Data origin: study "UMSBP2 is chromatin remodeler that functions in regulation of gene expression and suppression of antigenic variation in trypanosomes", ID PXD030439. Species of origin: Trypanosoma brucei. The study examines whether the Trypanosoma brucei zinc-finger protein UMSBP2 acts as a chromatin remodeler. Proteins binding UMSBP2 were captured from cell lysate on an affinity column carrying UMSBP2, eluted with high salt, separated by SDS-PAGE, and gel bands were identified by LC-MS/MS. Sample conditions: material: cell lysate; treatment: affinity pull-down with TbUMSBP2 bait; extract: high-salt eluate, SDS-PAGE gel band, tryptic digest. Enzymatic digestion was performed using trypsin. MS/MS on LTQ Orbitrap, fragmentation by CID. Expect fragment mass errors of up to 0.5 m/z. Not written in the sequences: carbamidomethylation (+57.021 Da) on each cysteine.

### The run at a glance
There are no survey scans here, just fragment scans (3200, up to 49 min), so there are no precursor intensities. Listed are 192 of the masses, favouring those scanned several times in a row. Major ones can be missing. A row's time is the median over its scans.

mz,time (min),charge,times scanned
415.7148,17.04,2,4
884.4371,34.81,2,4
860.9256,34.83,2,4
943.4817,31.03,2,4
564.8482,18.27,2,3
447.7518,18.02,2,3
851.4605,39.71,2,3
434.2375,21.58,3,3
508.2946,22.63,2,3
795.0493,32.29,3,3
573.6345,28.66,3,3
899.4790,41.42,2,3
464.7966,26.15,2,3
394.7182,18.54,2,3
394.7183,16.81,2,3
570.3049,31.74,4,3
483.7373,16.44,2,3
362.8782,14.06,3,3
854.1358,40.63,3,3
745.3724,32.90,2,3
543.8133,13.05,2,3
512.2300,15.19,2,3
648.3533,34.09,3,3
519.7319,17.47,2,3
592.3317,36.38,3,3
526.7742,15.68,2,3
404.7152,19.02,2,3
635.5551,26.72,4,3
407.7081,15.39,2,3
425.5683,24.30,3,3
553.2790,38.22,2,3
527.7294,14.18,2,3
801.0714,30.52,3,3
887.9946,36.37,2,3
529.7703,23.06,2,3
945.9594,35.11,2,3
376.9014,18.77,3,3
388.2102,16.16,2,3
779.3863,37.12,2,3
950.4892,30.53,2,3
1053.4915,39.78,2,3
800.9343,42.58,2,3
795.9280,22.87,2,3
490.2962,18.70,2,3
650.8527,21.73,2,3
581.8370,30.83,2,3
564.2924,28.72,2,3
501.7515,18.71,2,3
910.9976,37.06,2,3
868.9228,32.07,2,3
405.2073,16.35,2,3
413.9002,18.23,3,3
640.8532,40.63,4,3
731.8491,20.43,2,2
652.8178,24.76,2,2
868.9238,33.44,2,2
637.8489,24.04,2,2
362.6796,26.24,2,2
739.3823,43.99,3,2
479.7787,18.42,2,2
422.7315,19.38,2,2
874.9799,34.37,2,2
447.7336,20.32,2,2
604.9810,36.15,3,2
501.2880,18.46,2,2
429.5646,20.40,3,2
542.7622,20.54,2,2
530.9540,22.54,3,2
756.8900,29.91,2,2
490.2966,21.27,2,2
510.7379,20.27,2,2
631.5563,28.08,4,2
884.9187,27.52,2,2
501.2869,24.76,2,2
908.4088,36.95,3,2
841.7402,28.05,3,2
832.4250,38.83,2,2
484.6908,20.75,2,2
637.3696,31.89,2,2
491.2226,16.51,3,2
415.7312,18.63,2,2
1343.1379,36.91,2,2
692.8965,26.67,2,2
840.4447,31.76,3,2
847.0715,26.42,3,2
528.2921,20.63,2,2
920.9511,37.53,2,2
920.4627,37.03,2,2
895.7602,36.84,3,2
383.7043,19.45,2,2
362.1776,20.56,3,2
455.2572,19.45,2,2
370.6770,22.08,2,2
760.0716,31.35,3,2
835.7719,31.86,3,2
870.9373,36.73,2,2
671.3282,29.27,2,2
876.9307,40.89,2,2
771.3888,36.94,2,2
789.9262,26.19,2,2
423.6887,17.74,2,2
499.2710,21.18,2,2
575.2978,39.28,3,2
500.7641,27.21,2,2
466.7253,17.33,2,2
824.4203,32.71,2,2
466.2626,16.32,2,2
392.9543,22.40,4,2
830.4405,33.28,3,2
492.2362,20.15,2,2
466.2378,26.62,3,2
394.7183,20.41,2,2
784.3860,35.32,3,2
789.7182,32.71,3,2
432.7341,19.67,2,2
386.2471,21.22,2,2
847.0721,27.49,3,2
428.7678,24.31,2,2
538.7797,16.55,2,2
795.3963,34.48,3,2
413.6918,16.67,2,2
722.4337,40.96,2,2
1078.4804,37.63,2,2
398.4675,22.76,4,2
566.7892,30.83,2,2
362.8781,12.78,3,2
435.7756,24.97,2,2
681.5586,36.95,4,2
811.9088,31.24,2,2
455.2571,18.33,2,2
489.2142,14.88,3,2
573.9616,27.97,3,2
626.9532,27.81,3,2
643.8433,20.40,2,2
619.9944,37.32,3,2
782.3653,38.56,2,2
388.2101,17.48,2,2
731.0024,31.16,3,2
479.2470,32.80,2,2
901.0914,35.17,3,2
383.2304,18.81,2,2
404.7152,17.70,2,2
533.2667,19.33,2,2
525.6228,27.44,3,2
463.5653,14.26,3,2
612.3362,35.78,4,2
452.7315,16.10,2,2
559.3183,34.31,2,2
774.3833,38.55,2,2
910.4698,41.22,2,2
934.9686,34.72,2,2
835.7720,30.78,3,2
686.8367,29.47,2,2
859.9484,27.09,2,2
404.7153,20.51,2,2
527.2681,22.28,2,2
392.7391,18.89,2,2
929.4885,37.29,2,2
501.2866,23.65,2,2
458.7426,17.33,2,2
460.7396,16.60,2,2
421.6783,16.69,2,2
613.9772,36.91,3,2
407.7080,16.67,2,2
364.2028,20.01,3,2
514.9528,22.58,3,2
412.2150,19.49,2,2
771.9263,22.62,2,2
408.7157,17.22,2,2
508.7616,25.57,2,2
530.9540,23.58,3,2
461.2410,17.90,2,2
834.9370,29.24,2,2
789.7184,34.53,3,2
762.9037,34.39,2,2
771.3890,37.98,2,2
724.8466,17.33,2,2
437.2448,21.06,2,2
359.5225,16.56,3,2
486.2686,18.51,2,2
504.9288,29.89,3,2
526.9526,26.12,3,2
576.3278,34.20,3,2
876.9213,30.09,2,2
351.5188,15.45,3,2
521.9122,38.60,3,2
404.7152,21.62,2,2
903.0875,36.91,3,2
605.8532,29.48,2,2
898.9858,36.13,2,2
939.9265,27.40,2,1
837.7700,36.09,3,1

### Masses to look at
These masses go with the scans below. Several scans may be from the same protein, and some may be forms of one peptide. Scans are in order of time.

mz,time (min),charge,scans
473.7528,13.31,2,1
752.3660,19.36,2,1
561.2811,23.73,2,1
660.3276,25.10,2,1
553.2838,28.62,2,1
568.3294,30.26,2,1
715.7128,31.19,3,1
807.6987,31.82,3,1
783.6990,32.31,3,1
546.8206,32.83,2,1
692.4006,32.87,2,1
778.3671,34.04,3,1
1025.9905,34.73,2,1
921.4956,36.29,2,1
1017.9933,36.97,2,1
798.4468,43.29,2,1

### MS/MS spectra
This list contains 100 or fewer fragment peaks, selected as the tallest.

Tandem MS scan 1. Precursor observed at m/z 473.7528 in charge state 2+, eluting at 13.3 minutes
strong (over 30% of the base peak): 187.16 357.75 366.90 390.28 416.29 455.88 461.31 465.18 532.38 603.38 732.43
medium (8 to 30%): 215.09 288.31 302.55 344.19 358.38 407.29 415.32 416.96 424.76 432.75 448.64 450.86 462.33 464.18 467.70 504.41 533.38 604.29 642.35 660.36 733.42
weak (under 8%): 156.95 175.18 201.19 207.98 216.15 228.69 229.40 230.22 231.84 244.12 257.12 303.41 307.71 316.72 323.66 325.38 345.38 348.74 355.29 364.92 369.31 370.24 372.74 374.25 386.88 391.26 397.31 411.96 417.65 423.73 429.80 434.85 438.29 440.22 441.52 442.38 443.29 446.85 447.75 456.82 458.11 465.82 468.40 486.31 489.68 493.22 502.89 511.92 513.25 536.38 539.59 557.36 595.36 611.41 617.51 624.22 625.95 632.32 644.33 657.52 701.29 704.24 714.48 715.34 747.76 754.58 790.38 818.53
Hits:
- DVEAAASKR 99%
Assigned peaks:
175.18  y1
390.28  y3
461.31  y4
532.38  y5
603.38  y6
732.43  y7
366.90  y7(2+)
416.29  y8(2+)
215.09  b2
344.19  b3
415.32  b4
486.31  b5
557.36  b6
644.33  b7
443.29  y4-H2O
407.29  y8-H2O(2+)
187.16  a2
465.18  precursor-H2O(2+)
391.26  y3 13C
533.38  y5 13C
604.29  y6 13C
733.42  y7 13C

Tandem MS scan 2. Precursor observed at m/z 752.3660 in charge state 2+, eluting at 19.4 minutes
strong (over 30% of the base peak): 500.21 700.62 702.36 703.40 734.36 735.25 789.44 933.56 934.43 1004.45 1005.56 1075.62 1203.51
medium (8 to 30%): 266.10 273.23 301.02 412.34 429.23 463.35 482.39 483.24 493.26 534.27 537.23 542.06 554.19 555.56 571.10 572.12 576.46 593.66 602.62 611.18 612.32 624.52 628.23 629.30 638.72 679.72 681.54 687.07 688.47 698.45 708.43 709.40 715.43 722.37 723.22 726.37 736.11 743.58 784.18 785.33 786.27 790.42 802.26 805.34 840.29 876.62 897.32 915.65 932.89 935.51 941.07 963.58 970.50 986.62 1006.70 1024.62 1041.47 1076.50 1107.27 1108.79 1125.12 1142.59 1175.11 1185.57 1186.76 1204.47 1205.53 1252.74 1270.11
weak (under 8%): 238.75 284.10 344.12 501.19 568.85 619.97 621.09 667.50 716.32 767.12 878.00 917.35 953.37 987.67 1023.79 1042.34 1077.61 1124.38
Hits:
- NWQAAGSSPAATQSK 99%
Assigned peaks:
463.35  y4
534.27  y5
702.36  y7
789.44  y8
876.62  y9
933.56  y10
1004.45  y11
1075.62  y12
1203.51  y13
602.62  y13(2+)
301.02  b2
429.23  b3
500.21  b4
571.10  b5
628.23  b6
715.43  b7
802.26  b8
970.50  b10
1041.47  b11
1142.59  b12
344.12  y3-H2O
284.10  b2-NH3
482.39  b4-H2O
483.24  b4-NH3
554.19  b5-NH3
611.18  b6-NH3
785.33  b8-NH3
953.37  b10-NH3
1124.38  b12-H2O
273.23  a2
743.58  precursor-H2O(2+)
501.19  b4 13C
703.40  y7 13C
716.32  b7 13C
786.27  b8-NH3 13C
790.42  y8 13C
934.43  y10 13C
1005.56  y11 13C
1042.34  b11 13C
1076.50  y12 13C
1204.47  y13 13C

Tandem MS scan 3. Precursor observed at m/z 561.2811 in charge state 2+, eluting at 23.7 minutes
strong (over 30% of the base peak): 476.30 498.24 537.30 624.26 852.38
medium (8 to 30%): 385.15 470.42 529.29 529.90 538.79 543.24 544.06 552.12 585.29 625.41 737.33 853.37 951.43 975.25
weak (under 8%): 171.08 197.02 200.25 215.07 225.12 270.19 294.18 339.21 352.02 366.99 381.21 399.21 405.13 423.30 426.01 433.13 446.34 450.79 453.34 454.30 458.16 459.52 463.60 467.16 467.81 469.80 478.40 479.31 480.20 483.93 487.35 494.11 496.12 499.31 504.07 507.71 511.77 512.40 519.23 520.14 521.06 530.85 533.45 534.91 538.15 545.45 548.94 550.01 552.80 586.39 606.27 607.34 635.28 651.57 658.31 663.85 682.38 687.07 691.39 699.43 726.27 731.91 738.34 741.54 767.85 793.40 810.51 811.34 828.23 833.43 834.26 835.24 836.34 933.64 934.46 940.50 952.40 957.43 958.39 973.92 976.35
Hits:
- GLVDISNEM(ox)K 99%
Assigned peaks:
294.18  y2
423.30  y3
537.30  y4
624.26  y5
737.33  y6
852.38  y7
951.43  y8
476.30  y8(2+)
171.08  b2
270.19  b3
385.15  b4
498.24  b5
585.29  b6
699.43  b7
405.13  y3-H2O
519.23  y4-H2O
606.27  y5-H2O
834.26  y7-H2O
480.20  b5-H2O
811.34  b8-NH3
957.43  b9-H2O
958.39  b9-NH3
552.12  precursor-H2O(2+)
499.31  b5 13C
538.15  y4 13C
586.39  b6 13C
607.34  y5-H2O 13C
625.41  y5 13C
738.34  y6 13C
853.37  y7 13C
952.40  y8 13C

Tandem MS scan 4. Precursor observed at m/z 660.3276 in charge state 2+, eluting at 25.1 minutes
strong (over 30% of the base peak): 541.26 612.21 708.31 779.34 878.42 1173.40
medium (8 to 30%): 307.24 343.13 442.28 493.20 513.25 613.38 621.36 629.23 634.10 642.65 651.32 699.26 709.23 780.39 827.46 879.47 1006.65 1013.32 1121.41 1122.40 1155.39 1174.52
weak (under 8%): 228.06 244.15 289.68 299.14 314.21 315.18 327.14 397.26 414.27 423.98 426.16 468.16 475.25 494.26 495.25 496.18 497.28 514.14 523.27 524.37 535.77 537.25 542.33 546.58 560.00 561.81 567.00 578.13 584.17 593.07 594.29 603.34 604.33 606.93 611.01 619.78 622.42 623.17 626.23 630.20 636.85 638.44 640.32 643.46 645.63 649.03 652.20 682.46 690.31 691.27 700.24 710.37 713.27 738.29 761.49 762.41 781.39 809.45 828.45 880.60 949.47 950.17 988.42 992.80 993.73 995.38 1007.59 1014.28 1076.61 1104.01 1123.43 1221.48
Hits:
- VVDGAVASQWCK 99%
Assigned peaks:
307.24  y2
493.20  y3
621.36  y4
708.31  y5
779.34  y6
878.42  y7
949.47  y8
1006.65  y9
1121.41  y10
314.21  b3
442.28  b5
541.26  b6
612.21  b7
699.26  b8
827.46  b9
1013.32  b10
1173.40  b11
603.34  y4-H2O
690.31  y5-H2O
691.27  y5-NH3
988.42  y9-H2O
523.27  b6-H2O
594.29  b7-H2O
809.45  b9-H2O
1155.39  b11-H2O
343.13  a4
414.27  a5
513.25  a6
651.32  precursor-H2O(2+)
494.26  y3 13C
542.33  b6 13C
613.38  b7 13C
622.42  y4 13C
700.24  b8 13C
709.23  y5 13C
780.39  y6 13C
828.45  b9 13C
879.47  y7 13C
1007.59  y9 13C
1014.28  b10 13C
1122.40  y10 13C
1174.52  b11 13C

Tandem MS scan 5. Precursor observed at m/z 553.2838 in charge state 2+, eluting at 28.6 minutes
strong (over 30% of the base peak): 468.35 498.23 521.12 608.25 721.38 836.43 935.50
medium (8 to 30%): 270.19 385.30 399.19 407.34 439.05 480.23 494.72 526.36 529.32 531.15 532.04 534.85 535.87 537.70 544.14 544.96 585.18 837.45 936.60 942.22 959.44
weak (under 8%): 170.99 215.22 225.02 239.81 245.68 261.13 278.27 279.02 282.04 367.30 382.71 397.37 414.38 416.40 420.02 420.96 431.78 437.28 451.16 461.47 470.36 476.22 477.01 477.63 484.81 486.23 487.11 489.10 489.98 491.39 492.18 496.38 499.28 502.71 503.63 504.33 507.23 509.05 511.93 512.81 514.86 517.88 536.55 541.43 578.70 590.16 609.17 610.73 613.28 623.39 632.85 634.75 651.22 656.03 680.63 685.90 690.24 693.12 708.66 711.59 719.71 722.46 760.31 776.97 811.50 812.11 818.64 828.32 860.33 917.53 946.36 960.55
Relative to scan 3, the neutral mass is about 15.99 Da lighter. Shared peaks include that scan's b2, b3, b4, b5 and b6. Shifted by that mass: scan 3's y2 to 278.27, y3 to 407.34, y4 to 521.12, y5 to 608.25, y6 to 721.38.
Hits:
- GLVDISNEMK 99%
Assigned peaks:
278.27  y2
407.34  y3
521.12  y4
608.25  y5
721.38  y6
836.43  y7
935.50  y8
468.35  y8(2+)
170.99  b2
270.19  b3
385.30  b4
498.23  b5
585.18  b6
828.32  b8
959.44  b9
917.53  y8-H2O
367.30  b4-H2O
480.23  b5-H2O
544.14  precursor-H2O(2+)
499.28  b5 13C
609.17  y5 13C
722.46  y6 13C
837.45  y7 13C
936.60  y8 13C
960.55  b9 13C

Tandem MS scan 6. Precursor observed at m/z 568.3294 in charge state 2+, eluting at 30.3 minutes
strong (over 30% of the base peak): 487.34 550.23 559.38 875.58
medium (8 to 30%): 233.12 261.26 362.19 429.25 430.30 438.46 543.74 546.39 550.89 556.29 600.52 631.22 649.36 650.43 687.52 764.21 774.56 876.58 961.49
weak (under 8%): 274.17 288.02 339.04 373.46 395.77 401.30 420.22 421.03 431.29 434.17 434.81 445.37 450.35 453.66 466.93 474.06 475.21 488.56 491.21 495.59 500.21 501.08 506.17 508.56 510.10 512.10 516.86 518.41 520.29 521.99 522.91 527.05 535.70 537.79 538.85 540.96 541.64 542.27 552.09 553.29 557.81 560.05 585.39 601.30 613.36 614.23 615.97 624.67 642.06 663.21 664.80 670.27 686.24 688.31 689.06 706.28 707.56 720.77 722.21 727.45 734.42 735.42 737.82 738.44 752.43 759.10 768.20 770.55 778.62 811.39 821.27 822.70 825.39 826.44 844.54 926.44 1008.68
Hits:
- FITSSLGGVVR 99%
Assigned peaks:
274.17  y2
430.30  y4
487.34  y5
600.52  y6
687.52  y7
774.56  y8
875.58  y9
438.46  y9(2+)
261.26  b2
362.19  b3
649.36  b6
961.49  b10
429.25  y9-H2O(2+)
844.54  b9-H2O
233.12  a2
559.38  precursor-H2O(2+)
876.58  y9 13C

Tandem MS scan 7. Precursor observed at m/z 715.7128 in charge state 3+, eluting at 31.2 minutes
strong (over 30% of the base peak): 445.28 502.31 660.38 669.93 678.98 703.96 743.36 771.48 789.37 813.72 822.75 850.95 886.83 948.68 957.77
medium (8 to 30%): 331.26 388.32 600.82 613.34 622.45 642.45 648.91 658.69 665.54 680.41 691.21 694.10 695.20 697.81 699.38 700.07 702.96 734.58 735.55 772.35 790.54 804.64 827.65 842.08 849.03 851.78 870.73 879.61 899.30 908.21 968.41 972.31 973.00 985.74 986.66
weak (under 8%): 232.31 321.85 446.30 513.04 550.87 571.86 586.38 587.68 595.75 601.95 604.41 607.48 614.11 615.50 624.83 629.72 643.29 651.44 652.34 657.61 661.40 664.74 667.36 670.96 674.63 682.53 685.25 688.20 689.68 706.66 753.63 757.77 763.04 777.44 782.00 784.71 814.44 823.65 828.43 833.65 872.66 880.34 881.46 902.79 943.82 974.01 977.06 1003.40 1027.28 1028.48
Hits:
- KTAAELNVSLDTIEGTGGGVGR 99%
Assigned peaks:
232.31  y2
331.26  y3
388.32  y4
445.28  y5
502.31  y6
660.38  y8
789.37  y9
1003.40  y11
827.65  b8
571.86  b11(2+)
622.45  b12(2+)
678.98  b13(2+)
743.36  b14(2+)
822.75  b16(2+)
850.95  b17(2+)
879.61  b18(2+)
908.21  b19(2+)
957.77  b20(2+)
642.45  y8-H2O
613.34  b12-H2O(2+)
669.93  b13-H2O(2+)
734.58  b14-H2O(2+)
842.08  b17-H2O(2+)
948.68  b20-H2O(2+)
446.30  y5 13C
643.29  y8-H2O 13C
661.40  y8 13C
790.54  y9 13C

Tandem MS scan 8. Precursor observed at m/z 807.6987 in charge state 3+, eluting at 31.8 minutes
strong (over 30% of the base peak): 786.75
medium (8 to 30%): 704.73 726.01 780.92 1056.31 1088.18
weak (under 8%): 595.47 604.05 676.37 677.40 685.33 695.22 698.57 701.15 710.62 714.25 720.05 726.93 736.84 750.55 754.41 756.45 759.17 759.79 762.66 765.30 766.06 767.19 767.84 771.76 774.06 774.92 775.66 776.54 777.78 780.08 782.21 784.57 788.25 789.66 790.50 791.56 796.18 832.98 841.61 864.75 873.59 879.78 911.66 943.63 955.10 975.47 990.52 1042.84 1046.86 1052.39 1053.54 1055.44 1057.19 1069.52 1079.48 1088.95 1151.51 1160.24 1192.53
Hits: no peptide assigned

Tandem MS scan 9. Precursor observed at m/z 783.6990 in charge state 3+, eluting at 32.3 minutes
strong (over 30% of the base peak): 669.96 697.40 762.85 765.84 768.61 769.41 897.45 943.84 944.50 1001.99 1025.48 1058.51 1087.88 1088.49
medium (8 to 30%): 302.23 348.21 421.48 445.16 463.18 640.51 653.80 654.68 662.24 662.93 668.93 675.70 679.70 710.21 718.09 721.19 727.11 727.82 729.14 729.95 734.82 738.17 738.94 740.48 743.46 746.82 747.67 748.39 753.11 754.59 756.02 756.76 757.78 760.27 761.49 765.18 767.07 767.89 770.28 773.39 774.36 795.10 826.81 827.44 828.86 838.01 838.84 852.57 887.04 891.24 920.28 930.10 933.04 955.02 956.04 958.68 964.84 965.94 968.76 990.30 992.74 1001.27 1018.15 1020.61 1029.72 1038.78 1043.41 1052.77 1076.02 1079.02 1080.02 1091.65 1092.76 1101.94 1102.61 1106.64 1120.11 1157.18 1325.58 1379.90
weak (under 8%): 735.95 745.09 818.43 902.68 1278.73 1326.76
Hits:
- M(ox)SLDPDTGKYTVGAEAEM(ox)FVR 99%
Assigned peaks:
421.48  y3
697.40  y5
768.61  y6
897.45  y7
1025.48  y9
838.01  y15(2+)
943.84  y17(2+)
1058.51  y19(2+)
348.21  b3
463.18  b4
662.93  b12(2+)
727.11  b14(2+)
1038.78  b19(2+)
1087.88  b20(2+)

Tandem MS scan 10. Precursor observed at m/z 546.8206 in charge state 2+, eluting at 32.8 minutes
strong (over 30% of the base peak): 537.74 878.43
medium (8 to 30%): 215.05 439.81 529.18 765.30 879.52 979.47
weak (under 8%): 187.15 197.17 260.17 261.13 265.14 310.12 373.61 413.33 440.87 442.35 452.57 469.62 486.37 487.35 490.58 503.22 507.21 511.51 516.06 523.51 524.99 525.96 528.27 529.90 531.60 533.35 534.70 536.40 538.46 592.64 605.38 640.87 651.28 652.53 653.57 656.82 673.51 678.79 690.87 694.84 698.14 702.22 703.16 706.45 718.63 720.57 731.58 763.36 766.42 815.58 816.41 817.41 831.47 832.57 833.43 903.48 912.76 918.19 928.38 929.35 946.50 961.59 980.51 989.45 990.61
Hits:
- ITLNDYIIK 99%
Assigned peaks:
260.17  y2
536.40  y4
651.28  y5
765.30  y6
878.43  y7
439.81  y7(2+)
979.47  y8
215.05  b2
442.35  b4
833.43  b7
946.50  b8
310.12  b3-H2O
929.35  b8-NH3
187.15  a2
529.18  a5
537.74  precursor-H2O(2+)
766.42  y6 13C
879.52  y7 13C
980.51  y8 13C

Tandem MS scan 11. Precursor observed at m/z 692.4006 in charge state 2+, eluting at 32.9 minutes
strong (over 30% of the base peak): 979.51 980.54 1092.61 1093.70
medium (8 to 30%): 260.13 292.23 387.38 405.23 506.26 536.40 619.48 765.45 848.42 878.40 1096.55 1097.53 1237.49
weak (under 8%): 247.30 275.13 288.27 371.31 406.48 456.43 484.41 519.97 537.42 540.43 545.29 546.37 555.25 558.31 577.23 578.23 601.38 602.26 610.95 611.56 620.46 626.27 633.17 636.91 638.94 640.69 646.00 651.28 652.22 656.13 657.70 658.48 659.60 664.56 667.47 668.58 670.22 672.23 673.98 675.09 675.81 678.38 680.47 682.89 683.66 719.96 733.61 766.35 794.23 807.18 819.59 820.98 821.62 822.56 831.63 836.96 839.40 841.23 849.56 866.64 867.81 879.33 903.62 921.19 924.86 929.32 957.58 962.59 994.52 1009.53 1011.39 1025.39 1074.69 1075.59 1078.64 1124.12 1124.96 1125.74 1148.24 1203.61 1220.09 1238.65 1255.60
Compared with scan 10, this peptide measures about 291.16 Da heavier. Shared peaks include scan 10's y2, y4, y5, y6, y7 and y8. Moved by the same mass: that scan's b2 to 506.26 (b4 here), b8 to 1237.49 (b10 here).
Hits:
- YKITLNDYIIK 99%
Assigned peaks:
260.13  y2
536.40  y4
651.28  y5
765.45  y6
878.40  y7
979.51  y8
1092.61  y9
292.23  b2
405.23  b3
506.26  b4
848.42  b7
1011.39  b8
1237.49  b10
962.59  y8-NH3
1074.69  y9-H2O
1075.59  y9-NH3
275.13  b2-NH3
387.38  b3-H2O
601.38  b5-H2O
994.52  b8-NH3
1096.55  a9
619.48  b5 or b10(2+)
537.42  y4 13C
766.35  y6 13C
849.56  b7 13C
879.33  y7 13C
980.54  y8 13C
1093.70  y9 13C
1238.65  b10 13C

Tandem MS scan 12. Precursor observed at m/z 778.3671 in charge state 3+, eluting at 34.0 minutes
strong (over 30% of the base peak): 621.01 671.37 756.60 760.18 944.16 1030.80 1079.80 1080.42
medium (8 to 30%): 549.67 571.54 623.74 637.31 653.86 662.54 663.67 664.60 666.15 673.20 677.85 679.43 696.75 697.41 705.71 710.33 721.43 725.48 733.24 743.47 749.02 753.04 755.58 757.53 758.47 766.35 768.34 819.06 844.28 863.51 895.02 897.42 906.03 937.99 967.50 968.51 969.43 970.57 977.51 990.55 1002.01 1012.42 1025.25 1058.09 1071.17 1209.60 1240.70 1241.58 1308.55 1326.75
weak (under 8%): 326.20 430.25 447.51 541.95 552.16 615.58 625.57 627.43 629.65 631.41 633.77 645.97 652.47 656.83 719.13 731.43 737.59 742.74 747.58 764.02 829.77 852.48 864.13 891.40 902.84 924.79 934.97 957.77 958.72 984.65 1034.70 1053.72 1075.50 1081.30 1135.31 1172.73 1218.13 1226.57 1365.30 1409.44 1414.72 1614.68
Relative to scan 9, this peptide measures about 16.00 Da lighter. The peaks in common include scan 9's y5, y6, y7, y9, y17(2+) and y19(2+). Shifted by that mass, divided by the ion's charge: scan 9's b19(2+) to 1030.80.
Hits:
- MSLDPDTGKYTVGAEAEM(ox)FVR 99%
Assigned peaks:
697.41  y5
768.34  y6
897.42  y7
1025.25  y9
944.16  y17(2+)
1058.09  y19(2+)
705.71  y19(3+)
760.18  b7
1209.60  b11
1308.55  b12
819.06  b16(2+)
1030.80  b19(2+)
1080.42  b20(2+)

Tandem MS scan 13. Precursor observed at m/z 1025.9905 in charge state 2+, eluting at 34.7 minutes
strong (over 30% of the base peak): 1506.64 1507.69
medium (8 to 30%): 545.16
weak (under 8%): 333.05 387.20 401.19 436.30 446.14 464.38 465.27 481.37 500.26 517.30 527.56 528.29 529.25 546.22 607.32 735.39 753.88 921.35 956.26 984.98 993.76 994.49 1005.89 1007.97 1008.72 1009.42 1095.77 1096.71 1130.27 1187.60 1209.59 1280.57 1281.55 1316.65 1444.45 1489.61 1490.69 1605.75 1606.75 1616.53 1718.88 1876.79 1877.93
Hits:
- ANM(ox)LVPEANSSWQGDFIR 99%
Assigned peaks:
607.32  y5
735.39  y6
1008.72  y8
1209.59  y10
1280.57  y11
1506.64  y13
753.88  y13(2+)
1605.75  y14
545.16  b5
1130.27  b11
1876.79  b17
1489.61  y13-NH3
528.29  b5-NH3
517.30  a5
529.25  b5-NH3 13C
546.22  b5 13C
1281.55  y11 13C
1490.69  y13-NH3 13C
1507.69  y13 13C
1606.75  y14 13C
1877.93  b17 13C

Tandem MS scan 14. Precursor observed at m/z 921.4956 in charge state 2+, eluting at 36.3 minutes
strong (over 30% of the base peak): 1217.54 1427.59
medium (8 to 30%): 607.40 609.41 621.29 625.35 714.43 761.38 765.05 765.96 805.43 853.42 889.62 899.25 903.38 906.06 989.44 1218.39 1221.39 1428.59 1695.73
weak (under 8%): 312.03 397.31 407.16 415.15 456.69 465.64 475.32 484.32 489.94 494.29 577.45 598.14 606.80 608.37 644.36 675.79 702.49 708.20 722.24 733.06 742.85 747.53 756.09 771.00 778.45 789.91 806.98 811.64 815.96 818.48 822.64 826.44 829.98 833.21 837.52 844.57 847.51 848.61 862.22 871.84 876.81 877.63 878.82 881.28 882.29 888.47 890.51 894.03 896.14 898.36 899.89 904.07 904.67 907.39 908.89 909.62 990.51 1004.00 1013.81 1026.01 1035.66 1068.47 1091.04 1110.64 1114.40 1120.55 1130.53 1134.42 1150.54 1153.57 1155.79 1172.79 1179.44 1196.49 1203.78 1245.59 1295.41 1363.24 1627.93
Hits:
- LTVTPIPMPALSPTM(ox)EK 98%
Assigned peaks:
621.29  y5
708.20  y6
989.44  y9
1120.55  y10
1217.54  y11
609.41  y11(2+)
1427.59  y13
714.43  y13(2+)
765.05  y14(2+)
415.15  b4
625.35  b6
853.42  b8
1695.73  b16
805.43  y15-H2O(2+)
494.29  b5-H2O
607.40  b6-H2O
484.32  a5
608.37  b6-H2O 13C
990.51  y9 13C
1218.39  y11 13C
1428.59  y13 13C

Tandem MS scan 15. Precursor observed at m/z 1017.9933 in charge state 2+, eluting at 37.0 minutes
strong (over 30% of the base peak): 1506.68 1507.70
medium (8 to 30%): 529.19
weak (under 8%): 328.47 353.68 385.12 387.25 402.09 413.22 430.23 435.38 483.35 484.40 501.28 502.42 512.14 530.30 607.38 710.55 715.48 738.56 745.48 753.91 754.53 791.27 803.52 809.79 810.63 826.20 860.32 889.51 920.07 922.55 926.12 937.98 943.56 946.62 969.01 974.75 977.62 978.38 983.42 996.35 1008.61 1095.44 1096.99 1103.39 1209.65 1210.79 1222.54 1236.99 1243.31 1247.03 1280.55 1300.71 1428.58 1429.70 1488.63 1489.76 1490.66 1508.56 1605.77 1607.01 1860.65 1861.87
Compared with scan 13, this peptide measures about 15.99 Da lighter. The peaks in common include scan 13's y5, y8, y10, y11, y13, y13(2+) and y14. Moved by the same mass: scan 13's b5 to 529.19, b17 to 1860.65.
Hits:
- ANMLVPEANSSWQGDFIR 99%
Assigned peaks:
607.38  y5
1008.61  y8
1095.44  y9
1209.65  y10
1280.55  y11
1506.68  y13
753.91  y13(2+)
1605.77  y14
803.52  y14(2+)
529.19  b5
826.20  b8
1860.65  b17
1489.76  y13-NH3
413.22  b4-NH3
512.14  b5-NH3
501.28  a5
530.30  b5 13C
1210.79  y10 13C
1490.66  y13-NH3 13C
1507.70  y13 13C

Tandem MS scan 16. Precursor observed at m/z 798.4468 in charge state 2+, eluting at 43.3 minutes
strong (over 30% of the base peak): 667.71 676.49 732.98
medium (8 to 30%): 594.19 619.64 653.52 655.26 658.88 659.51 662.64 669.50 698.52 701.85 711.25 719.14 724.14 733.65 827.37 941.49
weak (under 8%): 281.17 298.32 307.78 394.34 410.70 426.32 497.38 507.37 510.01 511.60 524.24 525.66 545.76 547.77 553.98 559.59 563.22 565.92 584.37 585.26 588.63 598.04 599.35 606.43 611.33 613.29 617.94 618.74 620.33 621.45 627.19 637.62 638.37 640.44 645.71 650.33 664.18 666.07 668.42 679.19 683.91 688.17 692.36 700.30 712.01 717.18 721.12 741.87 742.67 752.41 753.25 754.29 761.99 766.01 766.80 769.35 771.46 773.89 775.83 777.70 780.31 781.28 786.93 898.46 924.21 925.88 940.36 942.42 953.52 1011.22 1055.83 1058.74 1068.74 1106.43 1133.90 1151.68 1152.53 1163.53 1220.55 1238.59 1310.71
Hits:
- HFKDAVENPLSLLL 99%
Assigned peaks:
655.26  y6
898.46  y8
1068.74  y10
599.35  b5
698.52  b6
827.37  b7
941.49  b8
1151.68  b10
1238.59  b11
676.49  b12(2+)
732.98  b13(2+)
1220.55  b11-H2O
942.42  b8 13C
1152.53  b10 13C

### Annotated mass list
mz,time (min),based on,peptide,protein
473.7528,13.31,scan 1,DVEAAASKR,Dihydrolipoamide acetyltransferase component of pyruvate dehydrogenase complex (Q38AK7)
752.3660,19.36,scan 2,NWQAAGSSPAATQSK,Dihydrolipoamide acetyltransferase component of pyruvate dehydrogenase complex (Q38AK7)
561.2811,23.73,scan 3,GLVDISNEM(ox)K,Dihydrolipoamide acetyltransferase component of pyruvate dehydrogenase complex (Q38AK7)
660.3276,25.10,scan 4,VVDGAVASQWCK,Dihydrolipoamide acetyltransferase component of pyruvate dehydrogenase complex (Q38AK7)
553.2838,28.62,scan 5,GLVDISNEMK,Dihydrolipoamide acetyltransferase component of pyruvate dehydrogenase complex (Q38AK7)
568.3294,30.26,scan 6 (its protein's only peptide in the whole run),FITSSLGGVVR,Cleavage stimulation factor 50 kDa subunit (Q387U0) (rests on one peptide)
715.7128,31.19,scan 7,KTAAELNVSLDTIEGTGGGVGR,Dihydrolipoamide acetyltransferase component of pyruvate dehydrogenase complex (Q38AK7)
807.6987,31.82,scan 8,not assigned,-
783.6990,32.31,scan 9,M(ox)SLDPDTGKYTVGAEAEM(ox)FVR,Dihydrolipoamide acetyltransferase component of pyruvate dehydrogenase complex (Q38AK7)
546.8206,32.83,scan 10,ITLNDYIIK,Dihydrolipoamide acetyltransferase component of pyruvate dehydrogenase complex (Q38AK7)
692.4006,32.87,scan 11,YKITLNDYIIK,Dihydrolipoamide acetyltransferase component of pyruvate dehydrogenase complex (Q38AK7)
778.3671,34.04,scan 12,MSLDPDTGKYTVGAEAEM(ox)FVR,Dihydrolipoamide acetyltransferase component of pyruvate dehydrogenase complex (Q38AK7)
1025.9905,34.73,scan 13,ANM(ox)LVPEANSSWQGDFIR,Dihydrolipoamide acetyltransferase component of pyruvate dehydrogenase complex (Q38AK7)
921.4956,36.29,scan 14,LTVTPIPMPALSPTM(ox)EK,Dihydrolipoamide acetyltransferase component of pyruvate dehydrogenase complex (Q38AK7)
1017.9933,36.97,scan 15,ANMLVPEANSSWQGDFIR,Dihydrolipoamide acetyltransferase component of pyruvate dehydrogenase complex (Q38AK7)
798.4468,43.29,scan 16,HFKDAVENPLSLLL,Dihydrolipoamide acetyltransferase component of pyruvate dehydrogenase complex (Q38AK7)

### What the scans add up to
- Scans 1, 2, 3, 4, 5, 7, 9, 10, 11, 12, 13, 14, 15 and 16: 11 peptides of Dihydrolipoamide acetyltransferase component of pyruvate dehydrogenase complex (Tb10.6k15.3080, Q38AK7). These scans cover residues 19-35, 110-124, 156-177, 182-190, 270-280, 285-302, 331-340, 397-417 and 426-451 of its 451 residues.